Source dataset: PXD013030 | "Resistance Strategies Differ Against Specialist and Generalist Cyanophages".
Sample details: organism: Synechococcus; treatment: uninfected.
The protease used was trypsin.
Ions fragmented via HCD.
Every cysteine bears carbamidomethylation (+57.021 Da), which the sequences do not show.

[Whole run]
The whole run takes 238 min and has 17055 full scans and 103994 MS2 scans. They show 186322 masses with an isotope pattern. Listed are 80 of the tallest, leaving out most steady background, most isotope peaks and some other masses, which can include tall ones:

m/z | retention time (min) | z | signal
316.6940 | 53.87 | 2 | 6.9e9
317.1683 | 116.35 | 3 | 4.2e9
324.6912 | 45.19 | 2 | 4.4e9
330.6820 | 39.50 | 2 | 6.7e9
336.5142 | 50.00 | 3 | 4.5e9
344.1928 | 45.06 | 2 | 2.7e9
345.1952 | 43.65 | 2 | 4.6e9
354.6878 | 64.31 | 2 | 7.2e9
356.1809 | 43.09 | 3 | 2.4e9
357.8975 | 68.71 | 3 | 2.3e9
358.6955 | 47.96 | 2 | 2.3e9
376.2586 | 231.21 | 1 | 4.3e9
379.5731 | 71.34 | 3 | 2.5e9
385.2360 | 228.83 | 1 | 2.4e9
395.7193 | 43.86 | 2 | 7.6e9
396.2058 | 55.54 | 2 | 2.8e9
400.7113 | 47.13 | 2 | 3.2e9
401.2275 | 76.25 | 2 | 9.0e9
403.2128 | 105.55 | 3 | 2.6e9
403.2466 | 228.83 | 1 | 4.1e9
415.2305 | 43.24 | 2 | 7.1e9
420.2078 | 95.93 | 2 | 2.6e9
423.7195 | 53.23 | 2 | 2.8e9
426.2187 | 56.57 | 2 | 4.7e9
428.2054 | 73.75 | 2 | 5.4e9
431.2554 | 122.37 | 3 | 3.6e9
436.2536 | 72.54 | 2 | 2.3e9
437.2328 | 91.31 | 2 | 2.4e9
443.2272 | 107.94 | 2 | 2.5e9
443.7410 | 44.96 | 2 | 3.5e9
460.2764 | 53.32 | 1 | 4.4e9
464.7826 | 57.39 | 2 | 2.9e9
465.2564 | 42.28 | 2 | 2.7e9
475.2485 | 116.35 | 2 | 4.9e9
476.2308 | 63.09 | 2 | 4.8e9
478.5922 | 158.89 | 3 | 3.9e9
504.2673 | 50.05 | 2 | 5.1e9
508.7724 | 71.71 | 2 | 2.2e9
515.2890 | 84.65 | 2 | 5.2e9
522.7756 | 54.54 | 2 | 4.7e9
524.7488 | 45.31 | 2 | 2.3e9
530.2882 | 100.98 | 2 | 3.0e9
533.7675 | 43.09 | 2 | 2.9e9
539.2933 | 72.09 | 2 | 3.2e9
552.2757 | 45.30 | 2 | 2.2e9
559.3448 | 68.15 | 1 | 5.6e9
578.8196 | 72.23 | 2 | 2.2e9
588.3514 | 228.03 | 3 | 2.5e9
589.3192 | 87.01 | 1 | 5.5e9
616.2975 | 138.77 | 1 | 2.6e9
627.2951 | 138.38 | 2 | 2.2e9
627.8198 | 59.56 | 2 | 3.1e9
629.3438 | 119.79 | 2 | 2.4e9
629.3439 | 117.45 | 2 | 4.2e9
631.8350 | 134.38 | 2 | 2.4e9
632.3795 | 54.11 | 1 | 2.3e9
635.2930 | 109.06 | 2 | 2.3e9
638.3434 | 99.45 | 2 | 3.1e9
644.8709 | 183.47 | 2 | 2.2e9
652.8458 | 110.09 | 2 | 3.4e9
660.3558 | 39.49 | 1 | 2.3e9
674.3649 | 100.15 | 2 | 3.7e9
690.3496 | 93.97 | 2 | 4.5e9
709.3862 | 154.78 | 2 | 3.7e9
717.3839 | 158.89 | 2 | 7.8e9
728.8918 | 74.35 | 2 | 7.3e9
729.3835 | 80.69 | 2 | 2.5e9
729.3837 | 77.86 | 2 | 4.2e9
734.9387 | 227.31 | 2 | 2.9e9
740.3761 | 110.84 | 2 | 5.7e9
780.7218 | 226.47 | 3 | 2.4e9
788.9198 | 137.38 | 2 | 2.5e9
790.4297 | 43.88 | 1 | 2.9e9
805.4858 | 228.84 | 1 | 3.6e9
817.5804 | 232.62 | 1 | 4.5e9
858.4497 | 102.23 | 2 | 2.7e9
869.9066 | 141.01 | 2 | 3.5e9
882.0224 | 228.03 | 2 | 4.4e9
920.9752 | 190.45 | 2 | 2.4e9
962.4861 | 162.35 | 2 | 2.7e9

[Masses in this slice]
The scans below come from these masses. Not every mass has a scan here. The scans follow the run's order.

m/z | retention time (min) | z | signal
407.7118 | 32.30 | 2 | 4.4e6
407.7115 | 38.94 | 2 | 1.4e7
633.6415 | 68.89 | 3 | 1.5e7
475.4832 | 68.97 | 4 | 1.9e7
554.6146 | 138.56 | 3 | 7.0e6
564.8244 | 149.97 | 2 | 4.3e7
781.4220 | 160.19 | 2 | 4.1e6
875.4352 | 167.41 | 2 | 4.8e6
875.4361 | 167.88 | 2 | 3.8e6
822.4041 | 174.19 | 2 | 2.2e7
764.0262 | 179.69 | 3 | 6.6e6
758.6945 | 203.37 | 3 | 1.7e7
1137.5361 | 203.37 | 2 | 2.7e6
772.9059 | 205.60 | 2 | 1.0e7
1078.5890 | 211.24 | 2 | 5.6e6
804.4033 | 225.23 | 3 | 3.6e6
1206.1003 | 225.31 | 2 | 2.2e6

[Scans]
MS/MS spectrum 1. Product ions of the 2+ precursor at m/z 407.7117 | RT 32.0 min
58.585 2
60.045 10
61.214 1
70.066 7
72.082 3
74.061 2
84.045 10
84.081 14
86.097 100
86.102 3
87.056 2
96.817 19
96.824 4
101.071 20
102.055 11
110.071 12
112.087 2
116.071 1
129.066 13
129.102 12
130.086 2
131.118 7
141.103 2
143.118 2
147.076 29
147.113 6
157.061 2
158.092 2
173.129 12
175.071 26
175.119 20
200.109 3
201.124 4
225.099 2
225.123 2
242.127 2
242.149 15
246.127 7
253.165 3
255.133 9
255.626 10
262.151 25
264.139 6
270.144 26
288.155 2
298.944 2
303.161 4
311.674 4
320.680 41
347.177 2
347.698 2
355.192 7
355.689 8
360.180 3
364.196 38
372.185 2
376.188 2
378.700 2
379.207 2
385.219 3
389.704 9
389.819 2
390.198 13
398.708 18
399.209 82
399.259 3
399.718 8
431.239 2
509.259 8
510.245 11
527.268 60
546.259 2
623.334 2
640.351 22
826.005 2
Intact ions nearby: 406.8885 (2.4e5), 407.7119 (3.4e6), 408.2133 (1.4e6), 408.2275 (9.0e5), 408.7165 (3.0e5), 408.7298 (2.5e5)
Peptide call: SSLQHSR (99%)
Annotated peaks: 60.045 a1, 84.045 Q-NH3 immonium, 86.097 L/I immonium, 101.071 Q immonium, 110.071 H immonium, 112.087 R-NH3 immonium, 147.076 a2, 157.061 b2-H2O, 158.092 y1-NH3, 173.129 int. SL-CO, 175.071 b2, 175.119 y1, 201.124 int. SL, 225.099 int. HS, 242.149 int. LQ, 255.133 y4-H2O++, 255.626 y4-NH3++, 262.151 y2, 264.139 y4++, 270.144 b3-H2O, 288.155 b3, 311.674 y5-H2O++, 320.680 y5++, 355.192 y6-H2O++, 364.196 y6++, 379.207 int. LQH, 398.708 precursor-H2O++, 399.209 y3, 509.259 y4-H2O, 510.245 y4-NH3, 527.268 y4, 640.351 y5

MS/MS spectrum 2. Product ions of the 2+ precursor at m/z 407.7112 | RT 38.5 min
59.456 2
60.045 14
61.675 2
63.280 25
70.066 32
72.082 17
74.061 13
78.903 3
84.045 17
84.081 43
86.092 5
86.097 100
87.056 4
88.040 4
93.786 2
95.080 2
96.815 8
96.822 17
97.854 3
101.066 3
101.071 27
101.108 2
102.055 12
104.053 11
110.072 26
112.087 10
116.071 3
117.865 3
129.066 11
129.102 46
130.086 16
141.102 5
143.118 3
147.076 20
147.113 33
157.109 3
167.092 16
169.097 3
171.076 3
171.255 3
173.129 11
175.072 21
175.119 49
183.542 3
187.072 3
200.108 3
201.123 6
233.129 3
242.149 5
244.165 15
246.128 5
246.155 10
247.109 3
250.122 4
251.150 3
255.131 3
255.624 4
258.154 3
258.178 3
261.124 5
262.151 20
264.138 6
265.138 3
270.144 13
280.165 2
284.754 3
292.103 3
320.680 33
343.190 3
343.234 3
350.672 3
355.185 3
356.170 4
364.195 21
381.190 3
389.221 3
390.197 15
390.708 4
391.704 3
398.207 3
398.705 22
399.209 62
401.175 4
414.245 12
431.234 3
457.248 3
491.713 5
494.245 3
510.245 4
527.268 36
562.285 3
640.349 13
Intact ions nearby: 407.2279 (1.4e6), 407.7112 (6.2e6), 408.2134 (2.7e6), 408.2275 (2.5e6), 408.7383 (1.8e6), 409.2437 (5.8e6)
The same precursor as scan 1, but 7 min later. Recurring here: that scan's y1, y2, y3, y4, y4++, y5, y5++ and y6++.
Peptide call: SSLQHSR (99%)
Annotated peaks: 60.045 a1, 84.045 Q-NH3 immonium, 86.097 L/I immonium, 101.071 Q immonium, 110.072 H immonium, 112.087 R-NH3 immonium, 147.076 a2, 157.109 y1-H2O, 173.129 int. SL-CO, 175.072 b2, 175.119 y1, 201.123 int. SL, 242.149 int. LQ, 255.131 y4-H2O++, 255.624 y4-NH3++, 262.151 y2, 264.138 y4++, 270.144 b3-H2O, 320.680 y5++, 364.195 y6++, 398.207 b4-H2O, 398.705 precursor-H2O++, 399.209 y3, 510.245 y4-NH3, 527.268 y4, 640.349 y5

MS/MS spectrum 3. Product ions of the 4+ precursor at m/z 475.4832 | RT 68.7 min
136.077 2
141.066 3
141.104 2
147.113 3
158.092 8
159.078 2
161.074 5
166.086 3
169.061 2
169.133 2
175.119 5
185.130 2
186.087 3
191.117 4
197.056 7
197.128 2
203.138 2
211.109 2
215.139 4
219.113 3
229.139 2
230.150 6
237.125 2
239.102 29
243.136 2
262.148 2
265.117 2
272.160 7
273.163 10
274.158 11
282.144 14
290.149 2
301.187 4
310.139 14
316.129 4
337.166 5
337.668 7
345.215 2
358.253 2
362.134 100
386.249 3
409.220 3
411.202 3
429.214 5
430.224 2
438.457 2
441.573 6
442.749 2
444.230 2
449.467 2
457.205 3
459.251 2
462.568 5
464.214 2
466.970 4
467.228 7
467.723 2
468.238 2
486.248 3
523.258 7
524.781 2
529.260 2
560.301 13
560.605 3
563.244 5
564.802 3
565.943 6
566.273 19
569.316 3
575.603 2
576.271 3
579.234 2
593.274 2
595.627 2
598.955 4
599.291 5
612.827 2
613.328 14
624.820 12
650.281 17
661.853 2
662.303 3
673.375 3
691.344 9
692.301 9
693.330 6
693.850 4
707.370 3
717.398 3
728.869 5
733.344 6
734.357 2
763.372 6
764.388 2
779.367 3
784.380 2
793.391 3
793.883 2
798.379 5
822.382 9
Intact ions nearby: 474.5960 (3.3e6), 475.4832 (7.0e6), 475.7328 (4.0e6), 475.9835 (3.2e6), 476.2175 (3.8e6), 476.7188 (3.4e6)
Peptide call: NAQEAHEAIRPSGESFR (90%)
Annotated peaks: 158.092 a2, 169.061 b2-NH3, 175.119 y1, 186.087 b2, 409.220 y3, 429.214 y15++++, 462.568 y12+++, 468.238 y8++, 486.248 y13+++, 524.781 y9++, 529.260 y14+++, 560.301 y10++, 575.603 b16+++, 595.627 y16+++, 624.820 y11++, 728.869 y13++, 779.367 y7, 784.380 y14-H2O++, 793.391 y14++

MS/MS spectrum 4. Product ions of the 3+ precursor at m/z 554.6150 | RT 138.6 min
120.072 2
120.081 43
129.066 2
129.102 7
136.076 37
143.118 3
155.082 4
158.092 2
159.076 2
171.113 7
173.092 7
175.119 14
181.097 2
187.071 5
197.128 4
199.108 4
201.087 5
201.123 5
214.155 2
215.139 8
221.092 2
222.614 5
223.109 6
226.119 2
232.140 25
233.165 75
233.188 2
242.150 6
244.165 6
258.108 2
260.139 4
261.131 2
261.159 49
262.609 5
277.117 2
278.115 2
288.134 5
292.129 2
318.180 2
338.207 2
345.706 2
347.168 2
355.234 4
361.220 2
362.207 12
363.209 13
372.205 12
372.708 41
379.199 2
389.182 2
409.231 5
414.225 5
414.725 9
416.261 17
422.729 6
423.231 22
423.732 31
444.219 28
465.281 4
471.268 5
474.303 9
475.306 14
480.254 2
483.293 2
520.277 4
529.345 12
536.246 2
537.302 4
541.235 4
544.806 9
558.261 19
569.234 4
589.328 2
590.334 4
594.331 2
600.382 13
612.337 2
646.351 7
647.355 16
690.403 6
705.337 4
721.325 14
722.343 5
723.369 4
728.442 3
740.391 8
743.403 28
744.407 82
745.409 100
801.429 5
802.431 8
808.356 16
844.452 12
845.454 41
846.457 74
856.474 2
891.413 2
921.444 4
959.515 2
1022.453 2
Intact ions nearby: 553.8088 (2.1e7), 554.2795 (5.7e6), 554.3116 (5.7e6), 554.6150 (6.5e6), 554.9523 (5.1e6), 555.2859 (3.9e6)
Peptide call: QLLQAGELSYNPDGR as its M+1 isotope (99%)
Annotated peaks: 136.076 Y immonium, 158.092 y1-NH3, 175.119 y1, 214.155 a2, 222.614 y4++, 232.140 y2, 242.150 b2, 338.207 b3-NH3, 347.168 y3, 355.234 b3, 444.219 y4, 465.281 b4-H2O, 483.293 b4, 537.302 b5-NH3, 541.235 y5-NH3, 558.261 y5, 594.331 b6-NH3, 721.325 y6, 723.369 b7-NH3, 740.391 b7, 808.356 y7, 921.444 y8

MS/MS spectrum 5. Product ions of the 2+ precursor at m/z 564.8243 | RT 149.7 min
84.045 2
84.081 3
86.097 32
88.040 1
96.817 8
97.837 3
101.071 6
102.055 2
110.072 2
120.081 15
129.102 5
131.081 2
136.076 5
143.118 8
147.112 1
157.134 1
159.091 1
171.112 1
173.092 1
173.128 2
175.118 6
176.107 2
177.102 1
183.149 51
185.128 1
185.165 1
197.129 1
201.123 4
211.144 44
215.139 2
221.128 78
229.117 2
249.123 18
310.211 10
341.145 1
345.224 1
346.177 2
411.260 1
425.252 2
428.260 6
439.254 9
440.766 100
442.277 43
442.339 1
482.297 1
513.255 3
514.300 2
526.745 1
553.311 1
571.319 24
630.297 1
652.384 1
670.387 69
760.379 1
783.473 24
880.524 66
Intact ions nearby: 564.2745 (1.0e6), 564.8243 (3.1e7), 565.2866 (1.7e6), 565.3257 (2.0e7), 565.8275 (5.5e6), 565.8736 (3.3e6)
Peptide call: TFPLVEPGLR (99%)
Annotated peaks: 84.045 E-H2O immonium, 86.097 L/I immonium, 102.055 E immonium, 120.081 F immonium, 143.118 int. GL-CO, 171.112 int. GL, 175.118 y1, 183.149 int. PL-CO, 201.123 int. VE-CO, 211.144 int. PL, 221.128 a2, 229.117 int. VE, 249.123 b2, 310.211 int. PLV, 345.224 y3, 346.177 b3, 425.252 y4-NH3, 439.254 int. PLVE, 440.766 y8++, 442.277 y4, 514.300 y9++, 553.311 y5-H2O, 571.319 y5, 670.387 y6, 783.473 y7, 880.524 y8

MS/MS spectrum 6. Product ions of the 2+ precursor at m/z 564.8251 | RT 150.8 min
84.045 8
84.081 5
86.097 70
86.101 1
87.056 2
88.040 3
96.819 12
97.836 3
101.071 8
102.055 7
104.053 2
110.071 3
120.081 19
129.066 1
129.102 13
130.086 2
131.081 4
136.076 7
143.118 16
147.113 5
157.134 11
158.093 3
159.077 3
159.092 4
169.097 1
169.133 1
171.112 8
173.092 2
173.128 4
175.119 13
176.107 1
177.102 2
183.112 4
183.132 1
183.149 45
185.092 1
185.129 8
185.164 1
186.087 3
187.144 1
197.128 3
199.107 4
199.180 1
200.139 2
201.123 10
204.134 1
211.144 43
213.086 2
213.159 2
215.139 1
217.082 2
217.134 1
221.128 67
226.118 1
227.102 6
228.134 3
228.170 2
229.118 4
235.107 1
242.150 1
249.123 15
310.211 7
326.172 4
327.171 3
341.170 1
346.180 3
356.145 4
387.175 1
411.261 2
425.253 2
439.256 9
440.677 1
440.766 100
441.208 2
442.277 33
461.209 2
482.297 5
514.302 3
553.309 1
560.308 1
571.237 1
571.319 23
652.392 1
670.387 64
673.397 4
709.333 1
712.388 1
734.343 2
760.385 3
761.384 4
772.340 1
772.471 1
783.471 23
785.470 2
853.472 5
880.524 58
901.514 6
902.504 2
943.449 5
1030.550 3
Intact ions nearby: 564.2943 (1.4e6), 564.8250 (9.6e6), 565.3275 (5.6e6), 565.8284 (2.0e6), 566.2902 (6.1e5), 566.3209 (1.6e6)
The same precursor as scan 5. Recurring here: that scan's y1, y4, y5, y6, y7, y8, y8++ and y9++.
Peptide call: TFPLVEPGLR (99%)
Annotated peaks: 84.045 E-H2O immonium, 86.097 L/I immonium, 102.055 E immonium, 120.081 F immonium, 143.118 int. GL-CO, 158.093 y1-NH3, 171.112 int. GL, 175.119 y1, 183.149 int. PL-CO, 185.164 int. LV-CO, 199.107 int. EP-CO, 201.123 int. VE-CO, 211.144 int. PL, 213.159 int. LV, 221.128 a2, 227.102 int. EP, 229.118 int. VE, 249.123 b2, 310.211 int. PLV, 326.172 int. VEP, 425.253 y4-NH3, 439.256 int. PLVE, 440.766 y8++, 442.277 y4, 514.302 y9++, 553.309 y5-H2O, 571.319 y5, 670.387 y6, 783.471 y7, 880.524 y8

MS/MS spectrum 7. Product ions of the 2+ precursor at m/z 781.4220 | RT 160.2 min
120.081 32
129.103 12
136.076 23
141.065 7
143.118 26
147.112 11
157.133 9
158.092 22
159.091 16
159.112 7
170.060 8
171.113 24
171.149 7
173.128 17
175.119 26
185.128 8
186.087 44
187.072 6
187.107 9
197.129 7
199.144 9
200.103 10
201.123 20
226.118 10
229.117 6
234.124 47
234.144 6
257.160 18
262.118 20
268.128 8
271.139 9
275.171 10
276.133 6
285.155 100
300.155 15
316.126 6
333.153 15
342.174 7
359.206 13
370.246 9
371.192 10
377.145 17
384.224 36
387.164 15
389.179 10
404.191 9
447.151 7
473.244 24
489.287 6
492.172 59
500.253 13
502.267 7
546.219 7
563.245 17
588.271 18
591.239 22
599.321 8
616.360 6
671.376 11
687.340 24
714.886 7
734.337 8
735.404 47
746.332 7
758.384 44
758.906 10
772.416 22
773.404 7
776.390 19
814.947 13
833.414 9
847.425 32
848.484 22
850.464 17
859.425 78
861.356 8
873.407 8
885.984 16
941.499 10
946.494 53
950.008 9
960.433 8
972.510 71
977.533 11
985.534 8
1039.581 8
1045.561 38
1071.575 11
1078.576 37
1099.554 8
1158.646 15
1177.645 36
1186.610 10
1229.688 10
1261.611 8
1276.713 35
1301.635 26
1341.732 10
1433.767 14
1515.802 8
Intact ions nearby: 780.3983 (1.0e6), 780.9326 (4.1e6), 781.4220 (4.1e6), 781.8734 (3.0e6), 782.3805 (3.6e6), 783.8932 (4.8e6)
Peptide call: QGFALVVASSEQGLR (99%)
Annotated peaks: 120.081 F immonium, 158.092 a2, 175.119 y1, 186.087 b2, 276.133 int. GFA, 316.126 b3-NH3, 333.153 b3, 387.164 b4-NH3, 404.191 b4, 500.253 b5-NH3, 599.321 b6-NH3, 758.384 y7-H2O, 772.416 precursor-H2O++, 776.390 y7, 847.425 y8, 946.494 y9, 1045.561 y10, 1158.646 y11, 1229.688 y12, 1433.767 y14

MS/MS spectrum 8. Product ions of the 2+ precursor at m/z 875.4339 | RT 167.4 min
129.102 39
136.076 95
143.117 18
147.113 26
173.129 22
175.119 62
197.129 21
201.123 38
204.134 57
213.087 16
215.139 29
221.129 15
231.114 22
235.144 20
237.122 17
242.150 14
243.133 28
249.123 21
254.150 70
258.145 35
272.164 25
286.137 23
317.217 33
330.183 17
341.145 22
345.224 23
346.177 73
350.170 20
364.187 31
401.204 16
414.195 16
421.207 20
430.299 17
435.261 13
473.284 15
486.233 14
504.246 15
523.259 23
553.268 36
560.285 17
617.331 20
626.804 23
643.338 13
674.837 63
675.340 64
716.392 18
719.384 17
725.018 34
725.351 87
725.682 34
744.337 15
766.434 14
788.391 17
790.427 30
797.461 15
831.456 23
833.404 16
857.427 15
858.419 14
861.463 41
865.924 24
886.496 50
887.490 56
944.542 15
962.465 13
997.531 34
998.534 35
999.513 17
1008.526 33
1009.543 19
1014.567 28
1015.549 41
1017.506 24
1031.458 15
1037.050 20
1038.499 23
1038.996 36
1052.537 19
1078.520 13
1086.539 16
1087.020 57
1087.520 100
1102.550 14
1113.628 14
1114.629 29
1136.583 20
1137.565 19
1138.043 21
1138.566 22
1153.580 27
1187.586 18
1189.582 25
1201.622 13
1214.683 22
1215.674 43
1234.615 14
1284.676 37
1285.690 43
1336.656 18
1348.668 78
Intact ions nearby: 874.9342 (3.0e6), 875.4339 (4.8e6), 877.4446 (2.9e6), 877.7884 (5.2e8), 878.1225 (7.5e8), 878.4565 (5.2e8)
Peptide call: ASLEPDQFAAM(+15.99)VQGIR as its M+1 isotope (99%)
Annotated peaks: 175.119 y1, 254.150 b3-H2O, 272.164 b3, 345.224 y3, 401.204 b4, 473.284 y4, 560.285 y10-NH3++, 674.837 y12++, 675.340 y12++ isotope, 719.384 y6, 790.427 y7, 797.461 y8-CH4SO, 861.463 y8, 865.924 precursor-H2O++, 1008.526 y9, 1136.583 y10, 1284.676 y12-CH4SO, 1285.690 y12-CH4SO isotope, 1348.668 y12

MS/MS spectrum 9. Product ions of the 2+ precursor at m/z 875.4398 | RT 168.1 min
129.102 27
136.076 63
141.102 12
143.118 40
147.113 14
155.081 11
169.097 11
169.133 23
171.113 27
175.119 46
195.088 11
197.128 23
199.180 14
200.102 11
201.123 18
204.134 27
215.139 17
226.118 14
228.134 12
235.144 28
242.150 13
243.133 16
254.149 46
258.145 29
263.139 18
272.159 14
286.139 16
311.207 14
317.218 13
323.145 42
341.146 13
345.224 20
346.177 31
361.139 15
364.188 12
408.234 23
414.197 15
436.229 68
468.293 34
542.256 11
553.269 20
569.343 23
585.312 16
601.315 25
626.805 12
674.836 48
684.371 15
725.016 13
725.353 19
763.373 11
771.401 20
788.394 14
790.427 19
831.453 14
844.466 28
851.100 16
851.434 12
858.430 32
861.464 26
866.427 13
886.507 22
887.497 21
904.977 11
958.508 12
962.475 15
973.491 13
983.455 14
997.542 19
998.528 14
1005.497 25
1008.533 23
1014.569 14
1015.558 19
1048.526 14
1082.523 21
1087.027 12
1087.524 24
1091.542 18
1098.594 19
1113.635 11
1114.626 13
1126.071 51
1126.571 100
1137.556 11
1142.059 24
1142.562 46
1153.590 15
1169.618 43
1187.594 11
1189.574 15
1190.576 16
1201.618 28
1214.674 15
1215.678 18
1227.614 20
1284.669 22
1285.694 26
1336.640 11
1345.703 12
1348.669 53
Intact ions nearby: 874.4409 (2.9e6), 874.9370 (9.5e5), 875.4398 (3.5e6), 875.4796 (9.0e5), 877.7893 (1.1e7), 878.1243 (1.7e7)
Peptide call: ASLEPDQFAAM(+15.99)VQGIR as its M+1 isotope (85%)
Annotated peaks: 175.119 y1, 254.149 b3-H2O, 272.159 b3, 345.224 y3, 674.836 y12++, 790.427 y7, 861.464 y8, 866.427 precursor-NH3++, 1008.533 y9, 1284.669 y12-CH4SO, 1348.669 y12

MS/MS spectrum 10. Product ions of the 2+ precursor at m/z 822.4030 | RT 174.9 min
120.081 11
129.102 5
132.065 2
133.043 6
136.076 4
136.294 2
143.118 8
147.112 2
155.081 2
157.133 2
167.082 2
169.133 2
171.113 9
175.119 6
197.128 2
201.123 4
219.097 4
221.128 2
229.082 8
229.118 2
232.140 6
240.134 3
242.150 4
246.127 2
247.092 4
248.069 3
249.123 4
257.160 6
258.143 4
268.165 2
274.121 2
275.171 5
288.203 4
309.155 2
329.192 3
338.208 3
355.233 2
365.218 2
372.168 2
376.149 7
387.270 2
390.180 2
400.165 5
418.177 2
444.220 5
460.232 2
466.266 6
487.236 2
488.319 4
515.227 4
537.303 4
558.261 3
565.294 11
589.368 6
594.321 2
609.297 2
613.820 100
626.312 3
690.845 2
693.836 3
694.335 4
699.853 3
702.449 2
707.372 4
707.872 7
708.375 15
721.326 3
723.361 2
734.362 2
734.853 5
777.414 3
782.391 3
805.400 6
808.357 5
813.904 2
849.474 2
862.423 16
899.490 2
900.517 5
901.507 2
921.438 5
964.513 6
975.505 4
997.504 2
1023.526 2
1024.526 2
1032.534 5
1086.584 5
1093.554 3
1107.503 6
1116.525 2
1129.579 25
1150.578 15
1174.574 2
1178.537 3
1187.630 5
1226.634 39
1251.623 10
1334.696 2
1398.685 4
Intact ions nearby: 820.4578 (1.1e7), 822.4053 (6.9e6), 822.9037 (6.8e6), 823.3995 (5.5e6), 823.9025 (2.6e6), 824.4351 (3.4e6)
Peptide call: GLSCPPGLGPFTMGPR (90%)
Annotated peaks: 120.081 F immonium, 133.043 C(cam) immonium, 143.118 a2, 155.081 int. PG, 171.113 b2, 175.119 y1, 201.123 int. LS, 221.128 int. FT-CO, 240.134 b3-H2O, 248.069 int. SC, 249.123 int. FT, 258.143 b3, 268.165 int. PGL, 329.192 y3, 365.218 int. PPGL, 390.180 a4, 400.165 b4-H2O, 418.177 b4, 460.232 y4, 487.236 a5, 515.227 b5, 565.294 y11++, 613.820 y12++, 693.836 y13++, 694.335 y13++ isotope, 782.391 b8, 805.400 y7, 862.423 y8, 975.505 y9, 1032.534 y10, 1129.579 y11, 1226.634 y12

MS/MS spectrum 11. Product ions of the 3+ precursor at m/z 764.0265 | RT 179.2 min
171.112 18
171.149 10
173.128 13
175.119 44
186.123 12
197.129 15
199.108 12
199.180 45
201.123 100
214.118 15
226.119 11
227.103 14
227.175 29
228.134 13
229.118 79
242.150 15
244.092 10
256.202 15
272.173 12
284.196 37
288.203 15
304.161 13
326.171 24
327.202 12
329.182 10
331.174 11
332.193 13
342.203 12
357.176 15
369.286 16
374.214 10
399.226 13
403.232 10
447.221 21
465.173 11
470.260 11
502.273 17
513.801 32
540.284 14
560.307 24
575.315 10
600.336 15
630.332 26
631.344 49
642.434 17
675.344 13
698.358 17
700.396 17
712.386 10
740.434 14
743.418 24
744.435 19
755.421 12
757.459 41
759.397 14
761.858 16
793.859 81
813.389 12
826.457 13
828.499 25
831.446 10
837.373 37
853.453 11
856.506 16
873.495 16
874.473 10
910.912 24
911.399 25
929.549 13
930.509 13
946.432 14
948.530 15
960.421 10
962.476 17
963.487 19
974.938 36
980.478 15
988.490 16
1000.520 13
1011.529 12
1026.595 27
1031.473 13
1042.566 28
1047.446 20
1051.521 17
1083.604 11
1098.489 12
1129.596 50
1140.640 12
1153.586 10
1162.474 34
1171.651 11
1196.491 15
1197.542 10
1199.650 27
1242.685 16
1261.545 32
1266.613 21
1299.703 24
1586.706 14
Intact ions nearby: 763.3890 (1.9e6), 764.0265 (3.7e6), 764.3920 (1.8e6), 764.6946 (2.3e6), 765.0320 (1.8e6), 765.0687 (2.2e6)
Peptide call: DLLGAFSPEVVDSM(+15.99)DSAHVER (99%)
Annotated peaks: 175.119 y1, 201.123 a2, 229.118 b2, 242.150 int. LGA, 304.161 y2, 326.171 int. PEV, 342.203 b3, 399.226 b4, 403.232 y3, 470.260 b5, 540.284 y4, 698.358 y6, 761.858 y14-CH4SO++, 793.859 y14++, 813.389 y7, 837.373 y15++, 910.912 y16++, 946.432 y17++, 960.421 y8, 974.938 y18++, 1011.529 b10-H2O, 1031.473 y19++, 1047.446 y9, 1162.474 y10, 1197.542 y11-CH4SO, 1261.545 y11, 1586.706 y14
Probable co-eluting peptide: LLGLSGELLQQAQR/2 at m/z 763.44, with 227.175 b2, 284.196 b3, 374.214 y3, 502.273 y4, 630.332 y5, 743.418 y6, 1042.566 y9, 1129.596 y10, 1242.685 y11, 1299.703 y12

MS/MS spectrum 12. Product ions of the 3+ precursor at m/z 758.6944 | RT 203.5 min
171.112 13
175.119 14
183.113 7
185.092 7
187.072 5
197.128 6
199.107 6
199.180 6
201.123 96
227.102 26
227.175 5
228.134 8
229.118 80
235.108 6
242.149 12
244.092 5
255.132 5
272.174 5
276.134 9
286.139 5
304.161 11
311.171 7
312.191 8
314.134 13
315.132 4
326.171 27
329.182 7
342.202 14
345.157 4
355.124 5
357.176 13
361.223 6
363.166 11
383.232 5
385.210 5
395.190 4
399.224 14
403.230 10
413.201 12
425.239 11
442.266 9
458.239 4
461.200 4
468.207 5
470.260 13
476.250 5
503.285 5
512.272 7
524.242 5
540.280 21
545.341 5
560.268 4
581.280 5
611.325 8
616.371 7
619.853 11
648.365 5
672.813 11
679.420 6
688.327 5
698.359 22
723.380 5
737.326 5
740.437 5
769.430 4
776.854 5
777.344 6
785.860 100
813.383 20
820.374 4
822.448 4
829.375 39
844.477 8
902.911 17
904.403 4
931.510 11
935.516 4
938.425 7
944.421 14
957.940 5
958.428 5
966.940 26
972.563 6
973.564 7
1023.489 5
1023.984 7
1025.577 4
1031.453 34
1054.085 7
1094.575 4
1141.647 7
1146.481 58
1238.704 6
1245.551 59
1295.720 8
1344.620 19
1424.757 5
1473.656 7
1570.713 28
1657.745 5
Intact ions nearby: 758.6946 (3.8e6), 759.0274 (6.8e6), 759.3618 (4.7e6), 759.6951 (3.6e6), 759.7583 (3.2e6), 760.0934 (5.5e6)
Against scan 11, this peptide measures about 16.00 Da lighter. The peaks in common include that scan's b3, b4, b5, y1, y2, y3, y6 and y7. Moved by the same mass: scan 11's y8 to 944.421, y9 to 1031.453, y10 to 1146.481, y11 to 1245.551, y14 to 1570.713.
Peptide call: DLLGAFSPEVVDSMDSAHVER (99%)
Annotated peaks: 171.112 int. LG, 175.119 y1, 185.092 int. SP, 199.107 int. PE-CO, 199.180 int. LL-CO, 201.123 a2, 227.102 int. PE, 227.175 int. LL, 229.118 b2, 235.108 int. FS, 242.149 int. LGA, 276.134 int. GAF, 304.161 y2, 314.134 int. SPE, 326.171 int. PEV, 342.202 b3, 363.166 int. GAFS, 399.224 b4, 403.230 y3, 413.201 int. SPEV, 425.239 int. PEVV, 442.266 a5, 461.200 int. FSPE, 470.260 b5, 611.325 y5, 672.813 y12++, 698.359 y6, 776.854 y14-H2O++, 777.344 y14-NH3++, 785.860 y14++, 813.383 y7, 820.374 y15-H2O++, 829.375 y15++, 902.911 y16++, 938.425 y17++, 944.421 y8, 957.940 y18-H2O++, 958.428 y18-NH3++, 966.940 y18++, 1023.489 y19++, 1023.984 y19++ isotope, 1031.453 y9, 1146.481 y10, 1245.551 y11, 1344.620 y12, 1473.656 y13, 1570.713 y14, 1657.745 y15

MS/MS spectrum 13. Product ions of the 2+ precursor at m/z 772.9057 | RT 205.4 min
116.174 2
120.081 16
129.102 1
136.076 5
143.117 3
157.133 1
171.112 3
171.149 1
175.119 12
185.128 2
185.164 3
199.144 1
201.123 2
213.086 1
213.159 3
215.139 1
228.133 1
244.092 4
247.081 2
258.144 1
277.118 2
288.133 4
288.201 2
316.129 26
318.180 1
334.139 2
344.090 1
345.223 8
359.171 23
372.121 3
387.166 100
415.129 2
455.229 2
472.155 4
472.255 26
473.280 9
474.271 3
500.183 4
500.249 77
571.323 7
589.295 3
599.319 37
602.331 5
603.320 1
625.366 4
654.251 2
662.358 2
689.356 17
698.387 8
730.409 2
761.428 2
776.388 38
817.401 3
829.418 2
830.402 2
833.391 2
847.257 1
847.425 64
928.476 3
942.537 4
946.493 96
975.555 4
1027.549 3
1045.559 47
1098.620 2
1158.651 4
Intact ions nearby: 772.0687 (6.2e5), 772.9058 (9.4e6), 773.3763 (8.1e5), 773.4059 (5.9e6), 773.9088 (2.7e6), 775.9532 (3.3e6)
Compared with scan 7, the neutral mass is about 17.03 Da lighter. Recurring here: scan 7's y1, y7, y8, y9, y10 and y11. Shifted by that mass: scan 7's b3 to 316.129, b4 to 387.166.
Peptide call: (-17.03)-QGFALVVASSEQGLR (99%)
Annotated peaks: 120.081 F immonium, 143.117 int. VA-CO, 157.133 int. AL-CO, 171.112 int. VA, 171.149 int. VV-CO, 175.119 y1, 185.128 int. AL, 185.164 int. LV-CO, 199.144 int. VV, 213.159 int. LV, 258.144 int. VAS, 288.133 a3, 288.201 y2, 316.129 b3, 345.223 y3, 359.171 a4, 387.166 b4, 472.255 a5, 473.280 y4, 500.249 b5, 571.323 a6, 599.319 b6, 602.331 y5, 689.356 y6, 698.387 b7, 776.388 y7, 829.418 y8-H2O, 830.402 y8-NH3, 847.425 y8, 928.476 y9-H2O, 946.493 y9, 1027.549 y10-H2O, 1045.559 y10, 1158.651 y11

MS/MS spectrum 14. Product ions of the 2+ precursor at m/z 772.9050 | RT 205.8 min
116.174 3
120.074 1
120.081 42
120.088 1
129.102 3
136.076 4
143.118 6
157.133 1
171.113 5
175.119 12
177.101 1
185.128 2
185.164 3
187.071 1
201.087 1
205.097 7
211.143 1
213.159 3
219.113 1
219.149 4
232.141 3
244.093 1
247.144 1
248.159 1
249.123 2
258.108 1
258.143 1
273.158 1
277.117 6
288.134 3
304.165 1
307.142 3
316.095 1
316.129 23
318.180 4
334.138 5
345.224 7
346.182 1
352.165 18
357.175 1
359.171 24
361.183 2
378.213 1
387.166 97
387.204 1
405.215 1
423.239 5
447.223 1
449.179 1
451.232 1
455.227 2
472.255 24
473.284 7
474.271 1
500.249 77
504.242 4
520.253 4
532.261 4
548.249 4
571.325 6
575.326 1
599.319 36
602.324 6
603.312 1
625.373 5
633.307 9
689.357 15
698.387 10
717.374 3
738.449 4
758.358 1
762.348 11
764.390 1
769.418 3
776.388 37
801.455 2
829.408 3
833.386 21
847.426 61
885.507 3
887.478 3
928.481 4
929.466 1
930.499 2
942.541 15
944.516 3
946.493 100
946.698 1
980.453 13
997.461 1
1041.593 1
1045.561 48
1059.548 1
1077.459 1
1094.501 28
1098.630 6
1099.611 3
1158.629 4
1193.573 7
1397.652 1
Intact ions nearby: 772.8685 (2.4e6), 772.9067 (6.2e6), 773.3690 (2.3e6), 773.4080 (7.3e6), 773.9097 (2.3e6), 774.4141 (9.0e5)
Same precursor as scan 13 and at about the same time. The peaks in common include scan 13's y3, y4, y5, y6, y7, y8, y9 and y10.
Peptide call: (-17.03)-QGFALVVASSEQGLR (99%)
Annotated peaks: 120.081 F immonium, 143.118 int. VA-CO, 157.133 int. AL-CO, 171.113 int. VA, 175.119 y1, 185.128 int. AL, 185.164 int. LV-CO, 213.159 int. LV, 219.113 int. FA, 258.108 int. EQ, 258.143 int. VAS, 288.134 a3, 316.129 b3, 345.224 y3, 359.171 a4, 387.166 b4, 472.255 a5, 473.284 y4, 500.249 b5, 571.325 a6, 599.319 b6, 602.324 y5, 689.357 y6, 698.387 b7, 764.390 precursor-NH3++, 769.418 b8, 776.388 y7, 829.408 y8-H2O, 847.426 y8, 928.481 y9-H2O, 929.466 y9-NH3, 946.493 y9, 1045.561 y10
Probable co-eluting peptide: FGFVNFAETWNGR/2 at m/z 772.87, with 205.097 b2, 232.141 y2, 346.182 y3, 352.165 b3, 451.232 b4, 532.261 y4, 633.307 y5, 762.348 y6, 833.386 y7, 980.453 y8, 1094.501 y9, 1193.573 y10, 1397.652 y12

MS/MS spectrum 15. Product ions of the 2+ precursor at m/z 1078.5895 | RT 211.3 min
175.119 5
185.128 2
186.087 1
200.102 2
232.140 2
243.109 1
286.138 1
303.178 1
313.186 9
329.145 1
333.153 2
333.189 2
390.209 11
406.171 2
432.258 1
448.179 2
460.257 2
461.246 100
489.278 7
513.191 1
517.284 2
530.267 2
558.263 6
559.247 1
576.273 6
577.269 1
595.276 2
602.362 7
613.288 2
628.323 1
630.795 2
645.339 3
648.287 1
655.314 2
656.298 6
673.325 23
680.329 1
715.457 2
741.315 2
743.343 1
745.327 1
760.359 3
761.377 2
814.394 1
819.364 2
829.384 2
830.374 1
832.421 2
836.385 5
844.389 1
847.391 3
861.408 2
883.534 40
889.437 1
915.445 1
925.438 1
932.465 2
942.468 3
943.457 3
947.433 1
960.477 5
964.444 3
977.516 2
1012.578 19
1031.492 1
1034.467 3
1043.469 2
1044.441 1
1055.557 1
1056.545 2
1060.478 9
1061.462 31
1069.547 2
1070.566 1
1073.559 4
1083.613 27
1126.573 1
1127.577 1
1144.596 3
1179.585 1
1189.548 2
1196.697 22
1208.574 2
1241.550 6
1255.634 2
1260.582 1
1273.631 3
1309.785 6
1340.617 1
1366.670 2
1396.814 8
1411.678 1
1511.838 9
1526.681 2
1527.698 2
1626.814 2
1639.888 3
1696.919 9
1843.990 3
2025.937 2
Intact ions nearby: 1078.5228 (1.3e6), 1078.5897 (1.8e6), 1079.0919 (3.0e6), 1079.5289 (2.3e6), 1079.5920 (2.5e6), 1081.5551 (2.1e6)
Peptide call: LAQFGQDSLLAEPALLVSQR (99%)
Annotated peaks: 175.119 y1, 185.128 b2, 186.087 int. GQ, 200.102 int. AQ, 303.178 y2, 313.186 b3, 333.153 int. QFG, 390.209 y3, 432.258 a4, 448.179 int. FGQD, 460.257 b4, 489.278 y4, 602.362 y5, 645.339 b6, 760.359 b7, 829.384 b8-H2O, 830.374 b8-NH3, 847.391 b8, 883.534 y8, 942.468 b9-H2O, 943.457 b9-NH3, 960.477 b9, 977.516 y18-H2O++, 1012.578 y9, 1055.557 b10-H2O, 1073.559 b10, 1083.613 y10, 1127.577 b11-NH3, 1144.596 b11, 1196.697 y11, 1255.634 b12-H2O, 1273.631 b12, 1309.785 y12, 1396.814 y13, 1511.838 y14, 1639.888 y15, 1696.919 y16, 1843.990 y17

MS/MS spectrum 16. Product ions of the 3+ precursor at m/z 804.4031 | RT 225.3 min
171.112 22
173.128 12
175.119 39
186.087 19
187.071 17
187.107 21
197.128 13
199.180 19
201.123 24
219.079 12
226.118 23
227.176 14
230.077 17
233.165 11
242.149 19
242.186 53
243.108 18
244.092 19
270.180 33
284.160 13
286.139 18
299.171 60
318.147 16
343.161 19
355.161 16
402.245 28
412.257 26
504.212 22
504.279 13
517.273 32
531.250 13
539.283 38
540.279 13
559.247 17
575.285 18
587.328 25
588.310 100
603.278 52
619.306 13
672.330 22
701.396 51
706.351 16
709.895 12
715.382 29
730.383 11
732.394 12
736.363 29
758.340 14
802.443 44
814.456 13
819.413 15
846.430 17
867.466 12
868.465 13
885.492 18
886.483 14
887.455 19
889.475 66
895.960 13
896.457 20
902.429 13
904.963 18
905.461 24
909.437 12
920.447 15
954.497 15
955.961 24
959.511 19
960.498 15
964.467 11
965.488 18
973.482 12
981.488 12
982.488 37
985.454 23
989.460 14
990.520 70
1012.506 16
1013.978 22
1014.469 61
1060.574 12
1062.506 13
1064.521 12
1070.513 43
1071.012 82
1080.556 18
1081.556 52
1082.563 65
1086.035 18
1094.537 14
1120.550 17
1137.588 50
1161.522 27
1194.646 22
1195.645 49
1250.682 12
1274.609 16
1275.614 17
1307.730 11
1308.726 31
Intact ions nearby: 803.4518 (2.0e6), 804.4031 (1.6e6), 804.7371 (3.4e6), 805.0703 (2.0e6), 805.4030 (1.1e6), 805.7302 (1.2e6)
Peptide call: GEVAM(+15.99)VPQEGFLFTSTLADNLR (99%)
Annotated peaks: 175.119 y1, 187.071 b2, 286.139 b3, 318.147 int. VAM(+15.99), 343.161 int. DNL, 355.161 int. PQE, 402.245 y3, 504.212 b5, 517.273 y4, 539.283 b6-CH4SO, 559.247 int. PQEGF, 575.285 a6, 588.310 y5, 603.278 b6, 672.330 int. PQEGFL, 701.396 y6, 802.443 y7, 889.475 y8, 895.960 y16-H2O++, 896.457 y16-NH3++, 904.963 y16++, 905.461 y16++ isotope, 954.497 y17++, 990.520 y9, 1137.588 y10, 1161.522 b11, 1250.682 y11, 1274.609 b12, 1275.614 b12 isotope
Probable co-eluting peptide: GIQLLVDDLNTLYK/2 at m/z 802.95, with 171.112 b2, 299.171 b3, 412.257 b4, 981.488 y8, 1080.556 y9

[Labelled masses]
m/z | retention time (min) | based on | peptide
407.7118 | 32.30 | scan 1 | SSLQHSR
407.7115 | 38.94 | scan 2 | SSLQHSR
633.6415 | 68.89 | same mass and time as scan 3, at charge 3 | NAQEAHEAIRPSGESFR
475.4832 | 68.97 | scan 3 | NAQEAHEAIRPSGESFR
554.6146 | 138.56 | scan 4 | QLLQAGELSYNPDGR as its M+1 isotope
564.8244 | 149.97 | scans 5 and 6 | TFPLVEPGLR
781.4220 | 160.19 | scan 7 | QGFALVVASSEQGLR
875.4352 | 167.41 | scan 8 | ASLEPDQFAAM(+15.99)VQGIR as its M+1 isotope
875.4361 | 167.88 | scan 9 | ASLEPDQFAAM(+15.99)VQGIR as its M+1 isotope
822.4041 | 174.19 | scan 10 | GLSCPPGLGPFTMGPR
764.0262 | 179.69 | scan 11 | DLLGAFSPEVVDSM(+15.99)DSAHVER
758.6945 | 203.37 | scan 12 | DLLGAFSPEVVDSMDSAHVER
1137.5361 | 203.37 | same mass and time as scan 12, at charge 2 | DLLGAFSPEVVDSMDSAHVER
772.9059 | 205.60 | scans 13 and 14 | (-17.03)-QGFALVVASSEQGLR
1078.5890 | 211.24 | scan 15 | LAQFGQDSLLAEPALLVSQR
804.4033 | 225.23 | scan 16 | GEVAM(+15.99)VPQEGFLFTSTLADNLR
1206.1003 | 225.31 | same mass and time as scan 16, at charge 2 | GEVAM(+15.99)VPQEGFLFTSTLADNLR